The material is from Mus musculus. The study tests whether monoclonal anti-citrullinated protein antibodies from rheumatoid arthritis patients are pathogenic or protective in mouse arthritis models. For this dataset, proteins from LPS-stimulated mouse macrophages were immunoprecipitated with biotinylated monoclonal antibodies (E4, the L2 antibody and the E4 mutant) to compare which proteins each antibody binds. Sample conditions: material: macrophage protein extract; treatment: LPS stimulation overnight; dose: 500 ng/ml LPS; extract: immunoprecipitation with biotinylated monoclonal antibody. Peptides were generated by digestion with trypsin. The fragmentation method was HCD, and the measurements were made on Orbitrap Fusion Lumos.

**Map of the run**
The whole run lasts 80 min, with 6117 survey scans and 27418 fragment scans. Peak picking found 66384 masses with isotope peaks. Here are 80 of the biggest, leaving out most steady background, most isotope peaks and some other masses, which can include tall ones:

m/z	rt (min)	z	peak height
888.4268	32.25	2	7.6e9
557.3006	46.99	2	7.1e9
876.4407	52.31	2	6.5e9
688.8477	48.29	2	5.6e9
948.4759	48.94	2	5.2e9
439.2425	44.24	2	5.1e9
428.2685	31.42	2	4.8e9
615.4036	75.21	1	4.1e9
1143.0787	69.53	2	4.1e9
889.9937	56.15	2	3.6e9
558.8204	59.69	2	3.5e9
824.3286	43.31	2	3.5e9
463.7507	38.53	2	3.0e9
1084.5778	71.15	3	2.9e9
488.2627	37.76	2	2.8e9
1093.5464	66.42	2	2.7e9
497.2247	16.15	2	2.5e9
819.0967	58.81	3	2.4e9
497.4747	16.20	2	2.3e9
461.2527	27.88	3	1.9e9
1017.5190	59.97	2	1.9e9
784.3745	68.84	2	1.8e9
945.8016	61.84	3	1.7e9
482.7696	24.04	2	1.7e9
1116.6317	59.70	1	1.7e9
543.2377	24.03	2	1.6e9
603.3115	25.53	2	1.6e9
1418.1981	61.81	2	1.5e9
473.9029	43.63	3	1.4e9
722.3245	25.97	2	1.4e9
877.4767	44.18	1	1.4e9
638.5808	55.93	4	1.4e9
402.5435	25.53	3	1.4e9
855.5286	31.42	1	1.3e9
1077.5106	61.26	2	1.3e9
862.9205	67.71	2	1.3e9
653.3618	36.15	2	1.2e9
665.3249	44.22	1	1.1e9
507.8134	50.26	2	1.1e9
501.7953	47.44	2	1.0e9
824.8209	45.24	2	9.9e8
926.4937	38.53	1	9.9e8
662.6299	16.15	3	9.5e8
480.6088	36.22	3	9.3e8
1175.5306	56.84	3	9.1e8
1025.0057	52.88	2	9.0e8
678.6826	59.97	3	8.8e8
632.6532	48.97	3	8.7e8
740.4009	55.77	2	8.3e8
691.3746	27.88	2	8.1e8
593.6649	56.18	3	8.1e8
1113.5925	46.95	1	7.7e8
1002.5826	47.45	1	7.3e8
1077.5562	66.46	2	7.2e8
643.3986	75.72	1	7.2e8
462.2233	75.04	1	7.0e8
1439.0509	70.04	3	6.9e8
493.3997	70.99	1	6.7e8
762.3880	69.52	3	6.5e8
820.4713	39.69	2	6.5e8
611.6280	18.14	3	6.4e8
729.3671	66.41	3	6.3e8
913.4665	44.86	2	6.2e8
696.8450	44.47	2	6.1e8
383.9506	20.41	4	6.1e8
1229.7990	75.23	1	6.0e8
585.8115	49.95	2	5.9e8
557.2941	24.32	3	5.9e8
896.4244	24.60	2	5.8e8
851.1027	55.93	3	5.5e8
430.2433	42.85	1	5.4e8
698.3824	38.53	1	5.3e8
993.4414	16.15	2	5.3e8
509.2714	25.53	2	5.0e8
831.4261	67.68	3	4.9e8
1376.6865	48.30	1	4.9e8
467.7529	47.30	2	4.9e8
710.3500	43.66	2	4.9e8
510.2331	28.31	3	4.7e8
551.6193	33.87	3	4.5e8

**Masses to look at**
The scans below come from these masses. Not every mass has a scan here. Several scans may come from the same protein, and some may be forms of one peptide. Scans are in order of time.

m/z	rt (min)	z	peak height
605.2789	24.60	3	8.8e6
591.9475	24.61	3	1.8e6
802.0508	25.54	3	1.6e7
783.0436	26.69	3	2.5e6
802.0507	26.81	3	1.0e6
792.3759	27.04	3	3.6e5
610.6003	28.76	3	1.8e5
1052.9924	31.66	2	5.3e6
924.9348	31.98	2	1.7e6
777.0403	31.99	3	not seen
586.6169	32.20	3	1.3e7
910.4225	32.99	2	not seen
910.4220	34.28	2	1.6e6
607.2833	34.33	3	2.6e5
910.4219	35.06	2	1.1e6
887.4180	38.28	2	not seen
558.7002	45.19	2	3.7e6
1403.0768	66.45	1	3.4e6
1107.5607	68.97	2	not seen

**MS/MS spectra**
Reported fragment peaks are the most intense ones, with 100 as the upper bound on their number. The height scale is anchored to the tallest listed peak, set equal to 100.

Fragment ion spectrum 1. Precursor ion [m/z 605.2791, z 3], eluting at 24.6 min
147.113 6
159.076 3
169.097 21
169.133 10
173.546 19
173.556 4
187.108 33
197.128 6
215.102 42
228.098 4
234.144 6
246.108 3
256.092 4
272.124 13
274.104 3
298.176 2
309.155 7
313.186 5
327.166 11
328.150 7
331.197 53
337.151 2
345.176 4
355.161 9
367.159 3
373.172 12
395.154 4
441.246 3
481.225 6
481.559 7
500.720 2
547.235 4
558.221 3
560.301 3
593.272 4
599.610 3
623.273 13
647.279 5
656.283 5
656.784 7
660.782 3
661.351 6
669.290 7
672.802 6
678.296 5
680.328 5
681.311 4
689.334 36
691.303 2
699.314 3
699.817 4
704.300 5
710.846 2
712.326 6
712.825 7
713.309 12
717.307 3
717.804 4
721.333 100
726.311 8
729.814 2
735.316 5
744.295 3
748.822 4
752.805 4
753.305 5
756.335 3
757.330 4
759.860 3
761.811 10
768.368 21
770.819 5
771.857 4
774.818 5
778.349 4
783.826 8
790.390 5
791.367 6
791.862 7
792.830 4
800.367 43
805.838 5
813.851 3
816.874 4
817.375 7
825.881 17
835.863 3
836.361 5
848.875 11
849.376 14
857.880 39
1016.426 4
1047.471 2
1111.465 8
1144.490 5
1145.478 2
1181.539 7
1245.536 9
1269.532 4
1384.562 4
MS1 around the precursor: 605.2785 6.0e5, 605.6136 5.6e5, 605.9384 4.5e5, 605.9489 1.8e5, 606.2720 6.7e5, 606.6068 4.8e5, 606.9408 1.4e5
Interpreted peaks: [(147.113, "y1"), (159.076, "int GT"), (169.133, "int PV-CO"), (187.108, "a2"), (197.128, "int PV"), (215.102, "b2"), (234.144, "y2"), (256.092, "int DGT-H2O"), (272.124, "b3"), (274.104, "int DGT"), (298.176, "int TPV"), (309.155, "int TQP-H2O"), (313.186, "y3-H2O"), (327.166, "int TQP"), (331.197, "y3"), (345.176, "a4"), (355.161, "b4-H2O"), (373.172, "b4"), (441.246, "y4-H2O"), (560.301, "y5"), (599.610, "precursor-NH3(3+)"), (623.273, "y11(2+)"), (661.351, "y6"), (672.802, "y12(2+)"), (689.334, "y13-CH4SO(2+)"), (712.326, "y13-H2O(2+)"), (712.825, "y13-NH3(2+)"), (721.333, "y13(2+)"), (768.368, "y15-CH4SO(2+)"), (771.857, "y14(2+)"), (791.367, "y15-H2O(2+)"), (791.862, "y15-NH3(2+)"), (800.367, "y15(2+)"), (825.881, "y16-CH4SO(2+)"), (848.875, "y16-H2O(2+)"), (849.376, "y16-H2O(2+) isotope"), (857.880, "y16(2+)"), (1016.426, "y9"), (1144.490, "y10"), (1181.539, "y11-CH4SO"), (1245.536, "y11")]
Candidate sequences: {"VDGTPVTQGM(+15.99)ETTQPSK plus a sodium ion in place of a proton (+21.982 Da), site not determined": "strong"}

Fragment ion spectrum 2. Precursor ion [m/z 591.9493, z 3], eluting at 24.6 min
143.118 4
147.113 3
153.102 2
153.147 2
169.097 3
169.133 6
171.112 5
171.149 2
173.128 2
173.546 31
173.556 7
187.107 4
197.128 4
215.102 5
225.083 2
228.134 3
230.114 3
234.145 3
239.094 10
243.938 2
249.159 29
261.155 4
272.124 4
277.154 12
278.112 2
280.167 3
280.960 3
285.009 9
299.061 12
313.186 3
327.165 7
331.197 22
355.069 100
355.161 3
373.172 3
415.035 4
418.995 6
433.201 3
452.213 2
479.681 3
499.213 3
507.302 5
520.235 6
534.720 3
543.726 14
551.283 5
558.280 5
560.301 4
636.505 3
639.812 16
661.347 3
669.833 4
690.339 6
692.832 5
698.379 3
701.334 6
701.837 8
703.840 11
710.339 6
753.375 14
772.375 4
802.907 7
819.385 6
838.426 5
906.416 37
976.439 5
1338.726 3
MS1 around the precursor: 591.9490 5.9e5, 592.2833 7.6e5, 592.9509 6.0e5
Relative to scan 1, this peptide measures about 39.99 Da lighter. The peaks in common include that scan's b2, b3, b4, y1, y2, y3, y5 and y6. Shifted by that mass, divided by the ion's charge: scan 1's y9 to 976.439, y13(2+) to 701.334.
Interpreted peaks: [(147.113, "y1"), (187.107, "a2"), (215.102, "b2"), (234.145, "y2"), (272.124, "b3"), (313.186, "y3-H2O"), (331.197, "y3"), (355.161, "b4-H2O"), (373.172, "b4"), (452.213, "b5-H2O"), (551.283, "b6-H2O"), (560.301, "y5"), (661.347, "y6"), (701.334, "y13(2+)"), (701.837, "y13(2+) isotope"), (772.375, "y7"), (976.439, "y9")]
Candidate sequences: {"VDGTPVTQGM(+15.99)E(-18.01)TTQPSK": "moderate"}

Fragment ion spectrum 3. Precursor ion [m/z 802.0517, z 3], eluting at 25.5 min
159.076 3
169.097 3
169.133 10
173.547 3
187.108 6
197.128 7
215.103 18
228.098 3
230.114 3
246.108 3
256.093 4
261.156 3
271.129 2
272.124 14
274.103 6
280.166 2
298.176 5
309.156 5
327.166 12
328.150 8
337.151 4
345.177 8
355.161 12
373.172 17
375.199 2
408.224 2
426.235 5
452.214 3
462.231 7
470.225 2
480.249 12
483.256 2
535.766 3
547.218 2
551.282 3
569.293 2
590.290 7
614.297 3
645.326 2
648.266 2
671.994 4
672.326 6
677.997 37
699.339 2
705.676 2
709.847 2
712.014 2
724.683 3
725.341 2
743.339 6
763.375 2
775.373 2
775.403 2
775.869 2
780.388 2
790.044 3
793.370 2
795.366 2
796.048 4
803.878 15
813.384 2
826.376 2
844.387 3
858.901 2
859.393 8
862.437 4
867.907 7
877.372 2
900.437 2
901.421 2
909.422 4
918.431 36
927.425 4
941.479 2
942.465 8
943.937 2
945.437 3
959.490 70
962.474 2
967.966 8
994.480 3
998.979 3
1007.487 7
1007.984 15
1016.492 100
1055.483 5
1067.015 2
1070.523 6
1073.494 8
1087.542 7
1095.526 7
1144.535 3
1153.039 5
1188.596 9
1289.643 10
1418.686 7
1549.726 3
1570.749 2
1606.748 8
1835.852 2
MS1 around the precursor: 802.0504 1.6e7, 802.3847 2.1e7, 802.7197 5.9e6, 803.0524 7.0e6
Against scan 1, the neutral mass is about 590.32 Da heavier. Shared peaks include scan 1's b2, b3 and b4. Moved by the same mass, divided by the ion's charge: scan 1's y9 to 1606.748 (y14 here), y11 to 1835.852 (y16 here), y11(2+) to 918.431 (y16(2+) here), y12(2+) to 967.966 (y17(2+) here), y13(2+) to 1016.492 (y18(2+) here).
Interpreted peaks: [(159.076, "int GT"), (169.133, "int PV-CO"), (187.108, "a2"), (197.128, "int PV"), (215.103, "b2"), (230.114, "int TQ"), (256.093, "int DGT-H2O"), (261.156, "y2"), (272.124, "b3"), (274.103, "int DGT"), (280.166, "int TPV-H2O"), (298.176, "int TPV"), (309.156, "int TQP-H2O"), (327.166, "int TQP"), (345.177, "a4"), (355.161, "b4-H2O"), (373.172, "b4"), (375.199, "y3"), (426.235, "int PVTQ"), (452.214, "b5-H2O"), (462.231, "y4"), (470.225, "b5"), (480.249, "y8(2+)"), (483.256, "int PVTQG"), (535.766, "y9-NH3(2+)"), (551.282, "b6-H2O"), (569.293, "b6"), (590.290, "y5"), (614.297, "int PVTQGM"), (645.326, "y11(2+)"), (699.339, "int PSK(+57.02)QSN"), (709.847, "y12(2+)"), (775.373, "y13(2+)"), (775.403, "y6"), (775.869, "y13(2+) isotope"), (780.388, "b8-H2O"), (795.366, "y14-NH3(2+)"), (796.048, "precursor-H2O(3+)"), (803.878, "y14(2+)"), (858.901, "y15-H2O(2+)"), (859.393, "y15-NH3(2+)"), (862.437, "y7"), (867.907, "y15(2+)"), (909.422, "y16-H2O(2+)"), (918.431, "y16(2+)"), (941.479, "y8-H2O"), (942.465, "y8-NH3"), (959.490, "y8"), (967.966, "y17(2+)"), (1007.487, "y18-H2O(2+)"), (1007.984, "y18-NH3(2+)"), (1016.492, "y18(2+)"), (1067.015, "y19(2+)"), (1070.523, "y9-NH3"), (1087.542, "y9"), (1095.526, "y20(2+)"), (1144.535, "y21-NH3(2+)"), (1153.039, "y21(2+)"), (1188.596, "y10"), (1289.643, "y11"), (1418.686, "y12"), (1549.726, "y13"), (1606.748, "y14"), (1835.852, "y16")]
Candidate sequences: {"VDGTPVTQGMETTQPSK(+57.02)QSNNK": "strong"}

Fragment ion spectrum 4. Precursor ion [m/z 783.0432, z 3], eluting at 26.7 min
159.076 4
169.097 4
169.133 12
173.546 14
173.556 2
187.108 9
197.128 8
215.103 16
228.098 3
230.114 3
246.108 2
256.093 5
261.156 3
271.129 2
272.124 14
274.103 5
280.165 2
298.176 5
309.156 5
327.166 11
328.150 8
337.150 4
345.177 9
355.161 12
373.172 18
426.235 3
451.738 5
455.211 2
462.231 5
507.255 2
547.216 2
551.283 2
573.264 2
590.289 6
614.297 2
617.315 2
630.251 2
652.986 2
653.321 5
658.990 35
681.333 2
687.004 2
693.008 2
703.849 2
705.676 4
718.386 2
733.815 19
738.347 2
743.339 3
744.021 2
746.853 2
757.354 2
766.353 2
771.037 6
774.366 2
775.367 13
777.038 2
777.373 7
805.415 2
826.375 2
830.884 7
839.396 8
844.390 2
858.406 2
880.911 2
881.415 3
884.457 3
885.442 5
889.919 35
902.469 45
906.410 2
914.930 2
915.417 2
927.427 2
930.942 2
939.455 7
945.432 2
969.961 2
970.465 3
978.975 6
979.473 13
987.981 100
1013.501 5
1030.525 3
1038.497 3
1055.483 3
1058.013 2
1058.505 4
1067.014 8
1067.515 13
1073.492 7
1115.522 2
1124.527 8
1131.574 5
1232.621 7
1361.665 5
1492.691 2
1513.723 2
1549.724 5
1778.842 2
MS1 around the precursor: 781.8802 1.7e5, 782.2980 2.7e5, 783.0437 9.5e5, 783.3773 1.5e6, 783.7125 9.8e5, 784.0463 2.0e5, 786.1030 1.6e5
Against scan 3, this peptide measures about 57.03 Da lighter. Shared peaks include scan 3's b2, b3, b4, y2, y4 and y5. Moved by the same mass, divided by the ion's charge: scan 3's y6 to 718.386, y7 to 805.415, y8 to 902.469, y8(2+) to 451.738, y9 to 1030.525.
Interpreted peaks: [(159.076, "int GT"), (169.133, "int PV-CO"), (187.108, "a2"), (197.128, "int PV"), (215.103, "b2"), (230.114, "int TQ"), (256.093, "int DGT-H2O"), (261.156, "y2"), (272.124, "b3"), (274.103, "int DGT"), (280.165, "int TPV-H2O"), (298.176, "int TPV"), (309.156, "int TQP-H2O"), (327.166, "int TQP"), (345.177, "a4"), (355.161, "b4-H2O"), (373.172, "b4"), (426.235, "int PVTQ"), (451.738, "y8(2+)"), (462.231, "y4"), (507.255, "y9-NH3(2+)"), (551.283, "b6-H2O"), (573.264, "y5-NH3"), (590.289, "y5"), (614.297, "int PVTQGM"), (681.333, "y12(2+)"), (718.386, "y6"), (738.347, "y13-NH3(2+)"), (746.853, "y13(2+)"), (775.367, "y14(2+)"), (777.038, "precursor-H2O(3+)"), (777.373, "precursor-NH3(3+)"), (805.415, "y7"), (830.884, "y15-NH3(2+)"), (839.396, "y15(2+)"), (880.911, "y16-H2O(2+)"), (881.415, "y16-NH3(2+)"), (884.457, "y8-H2O"), (885.442, "y8-NH3"), (889.919, "y16(2+)"), (902.469, "y8"), (930.942, "y17-NH3(2+)"), (939.455, "y17(2+)"), (978.975, "y18-H2O(2+)"), (979.473, "y18-NH3(2+)"), (987.981, "y18(2+)"), (1013.501, "y9-NH3"), (1030.525, "y9"), (1038.497, "y19(2+)"), (1058.013, "y20-H2O(2+)"), (1058.505, "y20-NH3(2+)"), (1067.014, "y20(2+)"), (1067.515, "y20(2+) isotope"), (1124.527, "y21(2+)"), (1131.574, "y10"), (1232.621, "y11"), (1361.665, "y12"), (1549.724, "y14"), (1778.842, "y16")]
Candidate sequences: {"VDGTPVTQGMETTQPSKQSNNK": "very strong"}

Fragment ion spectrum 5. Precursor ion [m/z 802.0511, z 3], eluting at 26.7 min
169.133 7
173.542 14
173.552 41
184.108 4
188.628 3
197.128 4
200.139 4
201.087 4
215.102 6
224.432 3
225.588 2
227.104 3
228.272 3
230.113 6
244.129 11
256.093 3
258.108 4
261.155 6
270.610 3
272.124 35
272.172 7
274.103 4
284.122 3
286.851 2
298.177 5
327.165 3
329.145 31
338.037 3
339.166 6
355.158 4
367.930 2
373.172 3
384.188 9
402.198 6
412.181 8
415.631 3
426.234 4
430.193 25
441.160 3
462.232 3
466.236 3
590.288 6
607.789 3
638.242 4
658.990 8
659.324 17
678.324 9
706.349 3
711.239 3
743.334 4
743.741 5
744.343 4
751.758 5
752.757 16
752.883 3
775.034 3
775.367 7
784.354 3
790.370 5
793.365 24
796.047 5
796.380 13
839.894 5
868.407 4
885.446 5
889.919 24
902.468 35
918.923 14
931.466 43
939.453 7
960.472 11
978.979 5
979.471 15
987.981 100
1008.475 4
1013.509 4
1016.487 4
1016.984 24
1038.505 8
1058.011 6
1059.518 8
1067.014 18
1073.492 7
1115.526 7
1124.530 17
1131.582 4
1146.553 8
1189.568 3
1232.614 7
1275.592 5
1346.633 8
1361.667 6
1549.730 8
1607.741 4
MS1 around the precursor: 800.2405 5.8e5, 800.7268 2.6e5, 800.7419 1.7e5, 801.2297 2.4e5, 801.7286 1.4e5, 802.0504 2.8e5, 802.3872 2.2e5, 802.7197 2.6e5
The same precursor as scan 3. A modification may sit on another residue here, which would move the fragments between the two sites. The peaks in common include scan 3's y2, y4 and y5.
Interpreted peaks: [(169.133, "int PV-CO"), (197.128, "int PV"), (230.113, "int TQ"), (244.129, "a2"), (256.093, "int DGT-H2O"), (261.155, "y2"), (272.124, "b2"), (274.103, "int DGT"), (298.177, "int TPV"), (327.165, "int TQP"), (329.145, "b3"), (402.198, "a4"), (412.181, "b4-H2O"), (426.234, "int PVTQ"), (430.193, "b4"), (462.232, "y4"), (590.288, "y5"), (775.367, "y14(2+)"), (796.047, "precursor-H2O(3+)"), (796.380, "precursor-NH3(3+)"), (885.446, "y8-NH3"), (889.919, "y16(2+)"), (902.468, "y8"), (939.453, "y17(2+)"), (978.979, "y18-H2O(2+)"), (979.471, "y18-NH3(2+)"), (987.981, "y18(2+)"), (1013.509, "y9-NH3"), (1038.505, "y19(2+)"), (1058.011, "y20-H2O(2+)"), (1067.014, "y20(2+)"), (1115.526, "y21-H2O(2+)"), (1124.530, "y21(2+)"), (1131.582, "y10"), (1232.614, "y11"), (1361.667, "y12"), (1549.730, "y14")]
Candidate sequences: {"(+57.02)-VDGTPVTQGMETTQPSKQSNNK": "strong"}

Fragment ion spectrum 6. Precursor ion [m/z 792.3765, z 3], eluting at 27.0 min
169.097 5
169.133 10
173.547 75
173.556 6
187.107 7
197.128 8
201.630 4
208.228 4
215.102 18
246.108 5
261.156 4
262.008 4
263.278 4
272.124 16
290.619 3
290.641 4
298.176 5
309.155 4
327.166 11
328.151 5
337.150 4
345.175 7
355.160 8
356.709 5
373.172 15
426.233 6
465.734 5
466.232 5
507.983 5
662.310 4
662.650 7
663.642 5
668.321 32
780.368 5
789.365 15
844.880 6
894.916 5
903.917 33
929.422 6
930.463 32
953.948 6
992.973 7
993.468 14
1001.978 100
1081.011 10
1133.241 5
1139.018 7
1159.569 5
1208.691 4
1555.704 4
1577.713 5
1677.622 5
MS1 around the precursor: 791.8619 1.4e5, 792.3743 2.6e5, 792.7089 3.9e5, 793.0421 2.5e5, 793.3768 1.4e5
Interpreted peaks: [(169.133, "int PV-CO"), (187.107, "a2"), (197.128, "int PV"), (215.102, "b2"), (261.156, "y2"), (272.124, "b3"), (298.176, "int TPV"), (309.155, "int TQP-H2O"), (327.166, "int TQP"), (345.175, "a4"), (355.160, "b4-H2O"), (373.172, "b4"), (426.233, "int PVTQ"), (465.734, "y8(2+)"), (466.232, "y8(2+) isotope"), (789.365, "y14(2+)"), (844.880, "y15-NH3(2+)"), (894.916, "y16-H2O(2+)"), (903.917, "y16(2+)"), (930.463, "y8"), (992.973, "y18-H2O(2+)"), (993.468, "y18-NH3(2+)"), (1001.978, "y18(2+)"), (1081.011, "y20(2+)"), (1159.569, "y10"), (1577.713, "y14")]
Candidate sequences: {"VDGTPVTQGMETTQPSKQS(+27.99)NNK": "very weak", "VDGTPVTQGMETTQPS(+27.99)KQSNNK": "very weak"}
Localization is not certain.

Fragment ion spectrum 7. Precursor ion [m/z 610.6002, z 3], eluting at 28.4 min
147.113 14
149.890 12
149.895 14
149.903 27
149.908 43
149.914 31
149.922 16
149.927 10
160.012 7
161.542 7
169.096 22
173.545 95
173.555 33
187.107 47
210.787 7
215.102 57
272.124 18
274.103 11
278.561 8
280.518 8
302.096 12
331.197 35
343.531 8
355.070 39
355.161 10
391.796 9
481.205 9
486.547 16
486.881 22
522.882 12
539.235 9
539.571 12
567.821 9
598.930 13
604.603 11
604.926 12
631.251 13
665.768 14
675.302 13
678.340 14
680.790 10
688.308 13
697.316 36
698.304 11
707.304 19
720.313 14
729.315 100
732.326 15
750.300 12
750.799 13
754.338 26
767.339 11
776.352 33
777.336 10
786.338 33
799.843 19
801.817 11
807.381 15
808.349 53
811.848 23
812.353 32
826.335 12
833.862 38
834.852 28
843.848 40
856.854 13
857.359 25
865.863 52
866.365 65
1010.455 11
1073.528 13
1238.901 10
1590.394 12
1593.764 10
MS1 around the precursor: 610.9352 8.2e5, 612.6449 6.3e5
Against scan 1, the neutral mass is about 15.96 Da heavier. Shared peaks include that scan's b2, b3, y1 and y3. Moved by the same mass, divided by the ion's charge: scan 1's y11(2+) to 631.251, y12(2+) to 680.790, y13(2+) to 729.315, y15(2+) to 808.349, y16(2+) to 865.863.
Interpreted peaks: [(147.113, "y1"), (187.107, "a2"), (215.102, "b2"), (272.124, "b3"), (274.103, "int DGT"), (331.197, "y3"), (355.161, "b4-H2O"), (539.235, "y15(3+)"), (539.571, "y15(3+) isotope"), (604.603, "precursor-H2O(3+)"), (604.926, "precursor-NH3(3+)"), (631.251, "y11(2+)"), (680.790, "y12(2+)"), (697.316, "y13-CH4SO(2+)"), (720.313, "y13-H2O(2+)"), (729.315, "y13(2+)"), (776.352, "y15-CH4SO(2+)"), (799.843, "y15-NH3(2+)"), (808.349, "y15(2+)"), (833.862, "y16-CH4SO(2+)"), (856.854, "y16-H2O(2+)"), (857.359, "y16-H2O(2+) isotope"), (865.863, "y16(2+)"), (866.365, "y16(2+) isotope")]
Candidate sequences: {"VDGTPVTQGM(+15.99)ETTQPSK plus a calcium ion in place of two protons (+37.947 Da), site not determined": "strong"}

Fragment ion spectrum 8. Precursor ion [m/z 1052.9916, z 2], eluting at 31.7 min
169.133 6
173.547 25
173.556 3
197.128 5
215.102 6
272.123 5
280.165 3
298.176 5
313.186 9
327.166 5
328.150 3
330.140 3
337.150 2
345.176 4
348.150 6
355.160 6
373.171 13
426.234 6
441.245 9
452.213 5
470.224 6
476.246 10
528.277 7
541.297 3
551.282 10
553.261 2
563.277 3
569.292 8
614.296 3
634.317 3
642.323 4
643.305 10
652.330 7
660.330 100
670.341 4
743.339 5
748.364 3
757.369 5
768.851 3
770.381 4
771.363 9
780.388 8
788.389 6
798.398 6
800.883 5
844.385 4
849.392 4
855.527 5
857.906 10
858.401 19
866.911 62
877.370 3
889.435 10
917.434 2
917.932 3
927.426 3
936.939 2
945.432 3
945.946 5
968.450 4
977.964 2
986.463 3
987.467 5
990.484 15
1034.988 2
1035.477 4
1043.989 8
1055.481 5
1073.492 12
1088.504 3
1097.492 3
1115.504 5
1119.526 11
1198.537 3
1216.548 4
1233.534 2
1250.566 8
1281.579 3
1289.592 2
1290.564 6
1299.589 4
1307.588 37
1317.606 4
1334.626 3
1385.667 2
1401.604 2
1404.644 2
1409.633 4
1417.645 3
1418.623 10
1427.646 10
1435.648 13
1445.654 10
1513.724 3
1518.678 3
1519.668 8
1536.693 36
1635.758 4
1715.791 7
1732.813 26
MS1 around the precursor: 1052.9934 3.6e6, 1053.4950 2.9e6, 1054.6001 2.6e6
Against scan 4, this peptide measures about 242.14 Da lighter. Recurring here: that scan's b2, b3 and b4. Shifted by that mass: that scan's y5 to 348.150 (y3 here), y6 to 476.246 (y4 here), y7 to 563.277 (y5 here), y8 to 660.330 (y6 here), y9 to 788.389 (y7 here).
Interpreted peaks: [(169.133, "int PV-CO"), (197.128, "int PV"), (215.102, "b2"), (272.123, "b3"), (280.165, "int TPV-H2O"), (298.176, "int TPV"), (313.186, "int PSK"), (327.166, "int TQP"), (330.140, "y3-H2O"), (345.176, "a4"), (348.150, "y3"), (355.160, "b4-H2O"), (373.171, "b4"), (426.234, "int PVTQ"), (441.245, "int QPSK"), (452.213, "b5-H2O"), (470.224, "b5"), (476.246, "y4"), (528.277, "int PSKQS"), (541.297, "a6"), (551.282, "b6-H2O"), (563.277, "y5"), (569.292, "b6"), (614.296, "int PVTQGM"), (642.323, "y6-H2O"), (643.305, "y6-NH3"), (652.330, "b7-H2O"), (660.330, "y6"), (670.341, "b7"), (768.851, "y14(2+)"), (770.381, "y7-H2O"), (771.363, "y7-NH3"), (780.388, "b8-H2O"), (788.389, "y7"), (798.398, "b8"), (857.906, "y16-H2O(2+)"), (858.401, "y16-NH3(2+)"), (866.911, "y16(2+)"), (889.435, "y8"), (917.434, "y17(2+)"), (917.932, "y17(2+) isotope"), (936.939, "y18-H2O(2+)"), (945.946, "y18(2+)"), (968.450, "b10-H2O"), (977.964, "b19-H2O(2+)"), (986.463, "b10"), (990.484, "y9"), (1043.989, "precursor-H2O(2+)"), (1097.492, "b11-H2O"), (1115.504, "b11"), (1119.526, "y10"), (1198.537, "b12-H2O"), (1216.548, "b12"), (1233.534, "y11-NH3"), (1250.566, "y11"), (1290.564, "y12-NH3"), (1299.589, "b13-H2O"), (1307.588, "y12"), (1317.606, "b13"), (1417.645, "y13-H2O"), (1418.623, "y13-NH3"), (1427.646, "b14-H2O"), (1435.648, "y13"), (1445.654, "b14"), (1518.678, "y14-H2O"), (1519.668, "y14-NH3"), (1536.693, "y14"), (1635.758, "y15"), (1715.791, "y16-NH3"), (1732.813, "y16")]
Candidate sequences: {"VDGTPVTQGMETTQPSKQSN": "very strong"}

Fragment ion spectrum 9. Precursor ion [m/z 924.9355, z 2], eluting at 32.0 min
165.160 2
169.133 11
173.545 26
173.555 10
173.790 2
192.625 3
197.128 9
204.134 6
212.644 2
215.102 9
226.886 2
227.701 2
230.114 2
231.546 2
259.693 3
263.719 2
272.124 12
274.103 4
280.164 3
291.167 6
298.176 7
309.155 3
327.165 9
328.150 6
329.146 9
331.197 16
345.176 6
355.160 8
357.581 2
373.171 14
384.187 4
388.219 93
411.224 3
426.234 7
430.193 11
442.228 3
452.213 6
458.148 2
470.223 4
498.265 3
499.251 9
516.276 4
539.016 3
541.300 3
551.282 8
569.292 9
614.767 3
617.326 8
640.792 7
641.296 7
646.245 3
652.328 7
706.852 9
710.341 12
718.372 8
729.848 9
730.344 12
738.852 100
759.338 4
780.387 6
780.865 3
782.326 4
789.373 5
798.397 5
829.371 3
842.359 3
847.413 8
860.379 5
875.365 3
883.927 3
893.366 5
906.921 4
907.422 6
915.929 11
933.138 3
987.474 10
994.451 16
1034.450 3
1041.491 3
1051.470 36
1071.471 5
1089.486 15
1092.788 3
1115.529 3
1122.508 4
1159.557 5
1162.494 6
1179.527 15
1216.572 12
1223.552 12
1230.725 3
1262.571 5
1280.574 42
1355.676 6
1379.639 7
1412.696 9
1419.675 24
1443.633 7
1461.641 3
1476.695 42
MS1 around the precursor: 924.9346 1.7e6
Interpreted peaks: no assignments
Candidate sequences: unassigned

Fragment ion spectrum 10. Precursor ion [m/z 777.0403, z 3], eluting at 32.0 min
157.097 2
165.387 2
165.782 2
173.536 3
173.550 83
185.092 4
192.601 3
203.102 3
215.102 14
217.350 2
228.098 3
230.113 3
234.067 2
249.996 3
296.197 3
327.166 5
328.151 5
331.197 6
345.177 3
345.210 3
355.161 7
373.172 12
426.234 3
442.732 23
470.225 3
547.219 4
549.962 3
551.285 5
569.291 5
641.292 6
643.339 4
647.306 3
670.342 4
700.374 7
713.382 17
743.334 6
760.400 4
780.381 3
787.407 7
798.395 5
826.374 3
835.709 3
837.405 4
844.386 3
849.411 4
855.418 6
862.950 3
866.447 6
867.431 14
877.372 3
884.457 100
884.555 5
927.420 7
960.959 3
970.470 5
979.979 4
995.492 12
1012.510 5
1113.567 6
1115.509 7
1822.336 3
Interpreted peaks: no assignments
Candidate sequences: unassigned

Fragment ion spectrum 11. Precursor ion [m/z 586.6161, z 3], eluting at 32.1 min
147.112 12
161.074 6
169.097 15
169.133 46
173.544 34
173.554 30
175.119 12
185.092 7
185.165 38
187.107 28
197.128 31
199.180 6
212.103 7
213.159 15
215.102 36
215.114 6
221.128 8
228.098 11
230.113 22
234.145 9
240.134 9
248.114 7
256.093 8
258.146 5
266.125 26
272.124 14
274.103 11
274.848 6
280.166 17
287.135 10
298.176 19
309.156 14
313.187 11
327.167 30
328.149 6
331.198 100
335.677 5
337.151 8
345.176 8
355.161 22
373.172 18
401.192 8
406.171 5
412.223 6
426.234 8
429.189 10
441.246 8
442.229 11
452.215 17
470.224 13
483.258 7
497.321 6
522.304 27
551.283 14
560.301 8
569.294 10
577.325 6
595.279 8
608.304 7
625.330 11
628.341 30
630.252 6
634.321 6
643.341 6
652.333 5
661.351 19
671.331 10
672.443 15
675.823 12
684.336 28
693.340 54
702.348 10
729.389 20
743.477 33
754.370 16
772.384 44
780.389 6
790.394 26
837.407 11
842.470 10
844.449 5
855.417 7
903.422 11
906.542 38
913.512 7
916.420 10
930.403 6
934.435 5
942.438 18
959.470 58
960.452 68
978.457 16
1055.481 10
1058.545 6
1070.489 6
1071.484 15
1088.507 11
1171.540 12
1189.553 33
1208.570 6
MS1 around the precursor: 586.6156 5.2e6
Compared with scan 8, the neutral mass is about 347.14 Da lighter. Recurring here: scan 8's b2, b3, b4, b5 and b6. Moved by the same mass: scan 8's y10 to 772.384 (y7 here), y11 to 903.422 (y8 here), y12 to 960.452 (y9 here), y13 to 1088.507 (y10 here), y14 to 1189.553 (y11 here).
Interpreted peaks: [(147.112, "y1"), (169.133, "int PV-CO"), (185.092, "int PS"), (187.107, "a2"), (197.128, "int PV"), (212.103, "int TQ-H2O"), (215.102, "b2"), (221.128, "y4-H2O(2+)"), (230.113, "int TQ"), (234.145, "y2"), (256.093, "int DGT-H2O"), (272.124, "b3"), (274.103, "int DGT"), (280.166, "int TPV-H2O"), (287.135, "int TQG"), (298.176, "int TPV"), (309.156, "int TQP-H2O"), (313.187, "y3-H2O"), (327.167, "int TQP"), (331.198, "y3"), (345.176, "a4"), (355.161, "b4-H2O"), (373.172, "b4"), (426.234, "int PVTQ"), (441.246, "y4-H2O"), (442.229, "y4-NH3"), (452.215, "y8(2+)"), (470.224, "b5"), (483.258, "int PVTQG"), (551.283, "b6-H2O"), (560.301, "y5"), (569.294, "b6"), (595.279, "y11(2+)"), (643.341, "y6-H2O"), (652.333, "b7-H2O"), (661.351, "y6"), (684.336, "y13-H2O(2+)"), (693.340, "y13(2+)"), (754.370, "y7-H2O"), (772.384, "y7"), (780.389, "b8-H2O"), (837.407, "b9-H2O"), (855.417, "b9"), (903.422, "y8"), (942.438, "y9-H2O"), (960.452, "y9"), (1070.489, "y10-H2O"), (1071.484, "y10-NH3"), (1088.507, "y10"), (1171.540, "y11-H2O"), (1189.553, "y11")]
Candidate sequences: {"VDGTPVTQGME(-18.01)TTQPSK": "moderate", "VDGTPVTQGMET(-18.01)TQPSK": "very weak"}
Localization is not certain.

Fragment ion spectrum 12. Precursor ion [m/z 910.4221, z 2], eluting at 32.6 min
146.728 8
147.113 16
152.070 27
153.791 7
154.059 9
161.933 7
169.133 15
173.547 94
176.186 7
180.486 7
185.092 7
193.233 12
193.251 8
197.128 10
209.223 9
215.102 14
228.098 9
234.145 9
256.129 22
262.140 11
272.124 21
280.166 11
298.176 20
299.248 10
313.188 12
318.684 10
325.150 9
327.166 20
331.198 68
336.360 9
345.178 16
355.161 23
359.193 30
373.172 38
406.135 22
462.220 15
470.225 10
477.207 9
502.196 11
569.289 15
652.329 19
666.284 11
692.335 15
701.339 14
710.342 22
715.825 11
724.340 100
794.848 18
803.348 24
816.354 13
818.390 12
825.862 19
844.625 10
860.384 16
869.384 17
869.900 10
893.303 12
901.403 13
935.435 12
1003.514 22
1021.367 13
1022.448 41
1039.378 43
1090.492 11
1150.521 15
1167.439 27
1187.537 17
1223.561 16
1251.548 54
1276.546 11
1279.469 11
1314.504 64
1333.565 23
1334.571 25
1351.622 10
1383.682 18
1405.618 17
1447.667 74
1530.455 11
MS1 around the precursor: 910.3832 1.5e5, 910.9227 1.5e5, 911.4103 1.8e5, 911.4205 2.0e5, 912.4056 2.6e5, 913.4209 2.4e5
Interpreted peaks: [(147.113, "y1"), (215.102, "b2"), (234.145, "y2"), (256.129, "int GTP"), (272.124, "b3"), (280.166, "int TPV-H2O"), (298.176, "int TPV"), (313.188, "y3-H2O"), (327.166, "int TQP"), (331.198, "y3"), (345.178, "a4"), (355.161, "b4-H2O"), (373.172, "b4"), (470.225, "b5"), (569.289, "b6"), (652.329, "b7-H2O"), (715.825, "y13-NH3(2+)"), (724.340, "y13(2+)"), (818.390, "y7"), (1022.448, "y9"), (1251.548, "y11"), (1383.682, "y13-CH4SO"), (1447.667, "y13")]
Candidate sequences: {"VDGTPVTQGM(+15.99)ET(+27.99)TQPSK": "weak", "VDGTPVTQGM(+15.99)ETT(+27.99)QPSK": "weak"}
Localization is not certain.

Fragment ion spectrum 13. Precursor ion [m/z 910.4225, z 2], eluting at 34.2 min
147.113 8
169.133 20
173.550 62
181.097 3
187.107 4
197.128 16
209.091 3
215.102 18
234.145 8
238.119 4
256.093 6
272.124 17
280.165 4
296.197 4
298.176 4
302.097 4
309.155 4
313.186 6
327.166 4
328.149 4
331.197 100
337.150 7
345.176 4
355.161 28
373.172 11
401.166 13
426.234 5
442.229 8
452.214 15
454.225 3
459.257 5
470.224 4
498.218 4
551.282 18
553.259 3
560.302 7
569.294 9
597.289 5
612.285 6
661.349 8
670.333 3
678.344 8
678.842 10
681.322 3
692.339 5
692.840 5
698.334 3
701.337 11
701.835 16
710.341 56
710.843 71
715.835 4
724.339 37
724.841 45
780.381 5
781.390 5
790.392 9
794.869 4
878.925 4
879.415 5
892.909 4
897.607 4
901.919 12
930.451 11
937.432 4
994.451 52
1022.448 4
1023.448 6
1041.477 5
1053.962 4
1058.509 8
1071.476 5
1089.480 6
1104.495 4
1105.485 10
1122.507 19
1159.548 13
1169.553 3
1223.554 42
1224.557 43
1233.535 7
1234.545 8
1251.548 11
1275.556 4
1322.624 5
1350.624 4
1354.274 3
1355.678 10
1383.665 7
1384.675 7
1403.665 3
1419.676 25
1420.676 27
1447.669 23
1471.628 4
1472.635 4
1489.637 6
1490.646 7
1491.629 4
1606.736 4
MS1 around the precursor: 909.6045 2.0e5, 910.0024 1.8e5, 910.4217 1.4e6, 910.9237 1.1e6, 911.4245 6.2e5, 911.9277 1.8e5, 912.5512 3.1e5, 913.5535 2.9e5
Against scan 1, this peptide measures about 6.01 Da heavier. Shared peaks include that scan's b2, b3, b4, y1, y2, y3, y5 and y6. Moved by the same mass, divided by the ion's charge: scan 1's y11 to 1251.548, y13(2+) to 724.339.
Interpreted peaks: [(147.113, "y1"), (169.133, "int PV-CO"), (187.107, "a2"), (197.128, "int PV"), (215.102, "b2"), (234.145, "y2"), (272.124, "b3"), (280.165, "int TPV-H2O"), (298.176, "int TPV"), (309.155, "int TQP-H2O"), (313.186, "y3-H2O"), (327.166, "int TQP"), (331.197, "y3"), (345.176, "a4"), (355.161, "b4-H2O"), (373.172, "b4"), (442.229, "y4-NH3"), (452.214, "b5-H2O"), (459.257, "y4"), (470.224, "b5"), (551.282, "b6-H2O"), (560.302, "y5"), (569.294, "b6"), (661.349, "y6"), (692.339, "y13-CH4SO(2+)"), (692.840, "y13-CH4SO(2+) isotope"), (698.334, "b7"), (724.339, "y13(2+)"), (724.841, "y13(2+) isotope"), (790.392, "y7"), (930.451, "y9-CH4SO"), (937.432, "y8"), (994.451, "y9"), (1058.509, "y10-CH4SO"), (1104.495, "y10-H2O"), (1105.485, "y10-NH3"), (1122.507, "y10"), (1233.535, "y11-H2O"), (1234.545, "y11-H2O isotope"), (1251.548, "y11"), (1350.624, "y12"), (1383.665, "y13-CH4SO"), (1384.675, "y13-CH4SO isotope"), (1447.669, "y13"), (1471.628, "b14-H2O"), (1472.635, "b14-H2O isotope"), (1489.637, "b14"), (1490.646, "b14 isotope")]
Candidate sequences: {"VDGTPVT(+27.99)QGM(+15.99)ETTQPSK": "strong"}

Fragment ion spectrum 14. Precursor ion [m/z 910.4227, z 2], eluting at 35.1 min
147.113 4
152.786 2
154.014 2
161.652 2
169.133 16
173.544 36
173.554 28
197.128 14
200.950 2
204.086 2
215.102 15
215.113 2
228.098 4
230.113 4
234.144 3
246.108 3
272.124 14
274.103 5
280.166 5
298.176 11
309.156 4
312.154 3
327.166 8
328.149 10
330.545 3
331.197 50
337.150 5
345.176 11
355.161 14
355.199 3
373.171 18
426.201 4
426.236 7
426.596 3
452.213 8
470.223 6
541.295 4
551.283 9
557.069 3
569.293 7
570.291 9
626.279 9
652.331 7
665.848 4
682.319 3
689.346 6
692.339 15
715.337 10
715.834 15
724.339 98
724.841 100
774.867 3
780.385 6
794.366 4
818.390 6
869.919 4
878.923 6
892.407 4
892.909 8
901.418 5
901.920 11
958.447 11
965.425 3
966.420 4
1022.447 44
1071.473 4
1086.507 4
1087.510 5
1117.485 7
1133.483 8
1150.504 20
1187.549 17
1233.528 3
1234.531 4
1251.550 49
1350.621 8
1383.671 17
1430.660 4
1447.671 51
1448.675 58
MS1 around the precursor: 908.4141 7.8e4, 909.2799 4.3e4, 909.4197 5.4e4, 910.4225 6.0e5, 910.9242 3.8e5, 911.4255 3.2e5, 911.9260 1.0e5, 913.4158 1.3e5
The same precursor as scan 13. A modification may sit on another residue here, which would move the fragments between the two sites. The peaks in common include scan 13's b6, y1, y2, y3, y11, y12, y13 and y13(2+).
Interpreted peaks: [(147.113, "y1"), (169.133, "int PV-CO"), (197.128, "int PV"), (215.102, "b2"), (230.113, "int TQ"), (234.144, "y2"), (272.124, "b3"), (274.103, "int DGT"), (280.166, "int TPV-H2O"), (298.176, "int TPV"), (331.197, "y3"), (345.176, "a4"), (355.161, "b4-H2O"), (355.199, "int GTPV"), (373.171, "b4"), (426.236, "int PVTQ"), (452.213, "b5-H2O"), (470.223, "b5"), (541.295, "a6"), (551.283, "b6-H2O"), (569.293, "b6"), (570.291, "y5-H2O"), (626.279, "y11(2+)"), (652.331, "b7-H2O"), (689.346, "y6"), (692.339, "y13-CH4SO(2+)"), (715.337, "y13-H2O(2+)"), (715.834, "y13-H2O(2+) isotope"), (724.339, "y13(2+)"), (724.841, "y13(2+) isotope"), (774.867, "y14(2+)"), (780.385, "b8-H2O"), (794.366, "y15-H2O(2+)"), (818.390, "y7"), (901.418, "precursor-H2O(2+)"), (958.447, "y9-CH4SO"), (965.425, "y8"), (1022.447, "y9"), (1086.507, "y10-CH4SO"), (1087.510, "y10-CH4SO isotope"), (1133.483, "y10-NH3"), (1150.504, "y10"), (1187.549, "y11-CH4SO"), (1234.531, "y11-NH3"), (1251.550, "y11"), (1350.621, "y12"), (1383.671, "y13-CH4SO"), (1447.671, "y13"), (1448.675, "y13 isotope")]
Candidate sequences: {"VDGTPVTQGM(+15.99)ETT(+27.99)QPSK": "weak", "VDGTPVTQGM(+15.99)ET(+27.99)TQPSK": "very weak"}
Localization is not certain.

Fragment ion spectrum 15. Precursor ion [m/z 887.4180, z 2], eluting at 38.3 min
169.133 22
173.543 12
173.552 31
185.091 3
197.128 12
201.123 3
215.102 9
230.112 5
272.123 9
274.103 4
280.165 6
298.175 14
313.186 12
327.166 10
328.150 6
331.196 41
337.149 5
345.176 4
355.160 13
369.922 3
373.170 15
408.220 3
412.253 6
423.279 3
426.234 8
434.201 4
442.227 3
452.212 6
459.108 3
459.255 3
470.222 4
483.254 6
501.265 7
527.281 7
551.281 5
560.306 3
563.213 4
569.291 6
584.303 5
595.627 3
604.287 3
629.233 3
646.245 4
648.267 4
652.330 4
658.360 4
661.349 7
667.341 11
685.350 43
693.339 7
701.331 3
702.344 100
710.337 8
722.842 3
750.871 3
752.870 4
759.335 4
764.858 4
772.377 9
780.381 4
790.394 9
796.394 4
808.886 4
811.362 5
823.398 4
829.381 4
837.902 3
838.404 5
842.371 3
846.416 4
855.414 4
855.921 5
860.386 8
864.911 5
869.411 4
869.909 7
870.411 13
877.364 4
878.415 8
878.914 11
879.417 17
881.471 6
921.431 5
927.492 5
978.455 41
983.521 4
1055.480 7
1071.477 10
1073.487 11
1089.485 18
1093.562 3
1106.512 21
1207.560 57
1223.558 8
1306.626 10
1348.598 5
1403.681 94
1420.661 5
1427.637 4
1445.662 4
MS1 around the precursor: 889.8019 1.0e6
Against scan 1, the neutral mass is about 39.99 Da lighter. Shared peaks include that scan's b2, b3, y3, y5 and y6. Moved by the same mass, divided by the ion's charge: scan 1's y15(2+) to 780.381.
Interpreted peaks: [(215.102, "b2"), (272.123, "b3"), (313.186, "y3-H2O"), (327.166, "a4"), (331.196, "y3"), (337.149, "b4-H2O"), (355.160, "b4"), (442.227, "y4-NH3"), (452.212, "y8-H2O(2+)"), (459.255, "y4"), (560.306, "y5"), (604.287, "y11(2+)"), (661.349, "y6"), (701.331, "y13-H2O(2+)"), (710.337, "y13(2+)"), (772.377, "y7-H2O"), (780.381, "y15(2+)"), (790.394, "y7"), (796.394, "b8"), (829.381, "y16-NH3(2+)"), (878.415, "precursor-H2O(2+)"), (878.914, "precursor-NH3(2+)"), (879.417, "precursor-NH3(2+) isotope"), (921.431, "y8"), (978.455, "y9"), (1089.485, "y10-NH3"), (1106.512, "y10"), (1207.560, "y11"), (1306.626, "y12")]
Candidate sequences: {"VDGT(-18.01)P(+15.99)VTQGMETTQPSK": "strong"}

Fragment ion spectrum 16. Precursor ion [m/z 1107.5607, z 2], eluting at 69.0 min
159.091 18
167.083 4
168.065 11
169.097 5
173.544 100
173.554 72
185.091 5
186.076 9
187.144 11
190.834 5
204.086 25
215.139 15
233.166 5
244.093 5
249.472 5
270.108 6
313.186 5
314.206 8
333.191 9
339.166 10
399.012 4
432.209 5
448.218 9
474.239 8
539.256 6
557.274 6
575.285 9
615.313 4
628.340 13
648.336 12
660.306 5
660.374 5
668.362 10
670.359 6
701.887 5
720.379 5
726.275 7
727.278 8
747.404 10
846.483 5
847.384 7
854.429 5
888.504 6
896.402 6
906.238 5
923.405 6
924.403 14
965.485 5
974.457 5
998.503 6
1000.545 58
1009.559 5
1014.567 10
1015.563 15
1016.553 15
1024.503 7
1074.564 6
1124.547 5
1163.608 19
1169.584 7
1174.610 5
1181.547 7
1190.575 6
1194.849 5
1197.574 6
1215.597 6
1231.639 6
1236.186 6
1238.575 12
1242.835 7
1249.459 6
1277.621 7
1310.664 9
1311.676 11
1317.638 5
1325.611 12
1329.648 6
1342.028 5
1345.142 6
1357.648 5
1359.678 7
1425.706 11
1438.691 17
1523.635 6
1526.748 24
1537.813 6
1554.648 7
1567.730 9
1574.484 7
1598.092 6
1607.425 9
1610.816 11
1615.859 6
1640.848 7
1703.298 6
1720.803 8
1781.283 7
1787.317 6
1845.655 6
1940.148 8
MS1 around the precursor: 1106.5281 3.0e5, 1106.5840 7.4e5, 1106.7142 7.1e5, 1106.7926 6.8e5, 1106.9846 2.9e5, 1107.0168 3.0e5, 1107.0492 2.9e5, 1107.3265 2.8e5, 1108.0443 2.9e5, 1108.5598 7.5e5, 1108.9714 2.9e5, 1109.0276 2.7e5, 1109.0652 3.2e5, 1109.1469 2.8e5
Interpreted peaks: [(159.091, "immonium W"), (187.144, "a2"), (215.139, "b2"), (314.206, "b3"), (333.191, "y2"), (448.218, "y3"), (474.239, "b4"), (557.274, "b5-H2O"), (575.285, "b5"), (648.336, "y5"), (670.359, "b6-H2O"), (747.404, "y6"), (1000.545, "y9"), (1163.608, "y10"), (1310.664, "y11"), (1311.676, "y11 isotope"), (1425.706, "y12"), (1526.748, "y13")]
Candidate sequences: {"TLVC(+57.02)TITDFYPGVVTVDWK": "very strong"}

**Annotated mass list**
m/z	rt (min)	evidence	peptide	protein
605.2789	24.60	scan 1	VDGTPVTQGM(+15.99)ETTQPSK plus a sodium ion in place of a proton (+21.982 Da), site not determined	Ig lambda-1 chain C region (P01843)
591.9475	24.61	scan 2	VDGTPVTQGM(+15.99)E(-18.01)TTQPSK (uncertain)	Ig lambda-1 chain C region (P01843), if the peptide is right
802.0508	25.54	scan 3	VDGTPVTQGMETTQPSK(+57.02)QSNNK	Ig lambda-1 chain C region (P01843)
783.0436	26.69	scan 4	VDGTPVTQGMETTQPSKQSNNK	Ig lambda-1 chain C region (P01843)
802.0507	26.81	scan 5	(+57.02)-VDGTPVTQGMETTQPSKQSNNK	Ig lambda-1 chain C region (P01843)
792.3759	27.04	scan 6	VDGTPVTQGMETTQPSKQS(+27.99)NNK (only a guess)	Ig lambda-1 chain C region (P01843), if the peptide is right
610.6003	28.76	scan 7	VDGTPVTQGM(+15.99)ETTQPSK + a calcium ion in place of two protons (+37.947 Da) (site open)	Ig lambda-1 chain C region (P01843)
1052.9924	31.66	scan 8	VDGTPVTQGMETTQPSKQSN	Ig lambda-1 chain C region (P01843)
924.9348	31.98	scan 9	unlabelled	-
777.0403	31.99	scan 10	unlabelled	-
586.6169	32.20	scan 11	VDGTPVTQGME(-18.01)TTQPSK (site uncertain)	Ig lambda-1 chain C region (P01843)
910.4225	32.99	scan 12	VDGTPVTQGM(+15.99)ET(+27.99)TQPSK (site uncertain)	Ig lambda-1 chain C region (P01843)
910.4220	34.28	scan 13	VDGTPVT(+27.99)QGM(+15.99)ETTQPSK	Ig lambda-1 chain C region (P01843)
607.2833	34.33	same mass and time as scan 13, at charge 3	VDGTPVT(+27.99)QGM(+15.99)ETTQPSK	Ig lambda-1 chain C region (P01843)
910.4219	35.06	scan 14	VDGTPVTQGM(+15.99)ETT(+27.99)QPSK (site uncertain)	Ig lambda-1 chain C region (P01843)
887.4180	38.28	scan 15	VDGT(-18.01)P(+15.99)VTQGMETTQPSK	Ig lambda-1 chain C region (P01843)
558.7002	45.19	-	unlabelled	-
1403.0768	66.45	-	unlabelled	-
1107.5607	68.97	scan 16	TLVC(+57.02)TITDFYPGVVTVDWK	Ig lambda-1 chain C region (P01843)

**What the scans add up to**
- Scans 1, 3, 4, 5, 7, 8, 11, 12, 13, 14, 15 and 16: 4 peptides of Ig lambda-1 chain C region (P01843). These scans cover residues 24-64 of its 105 residues. Scans 2 and 6 may belong here too.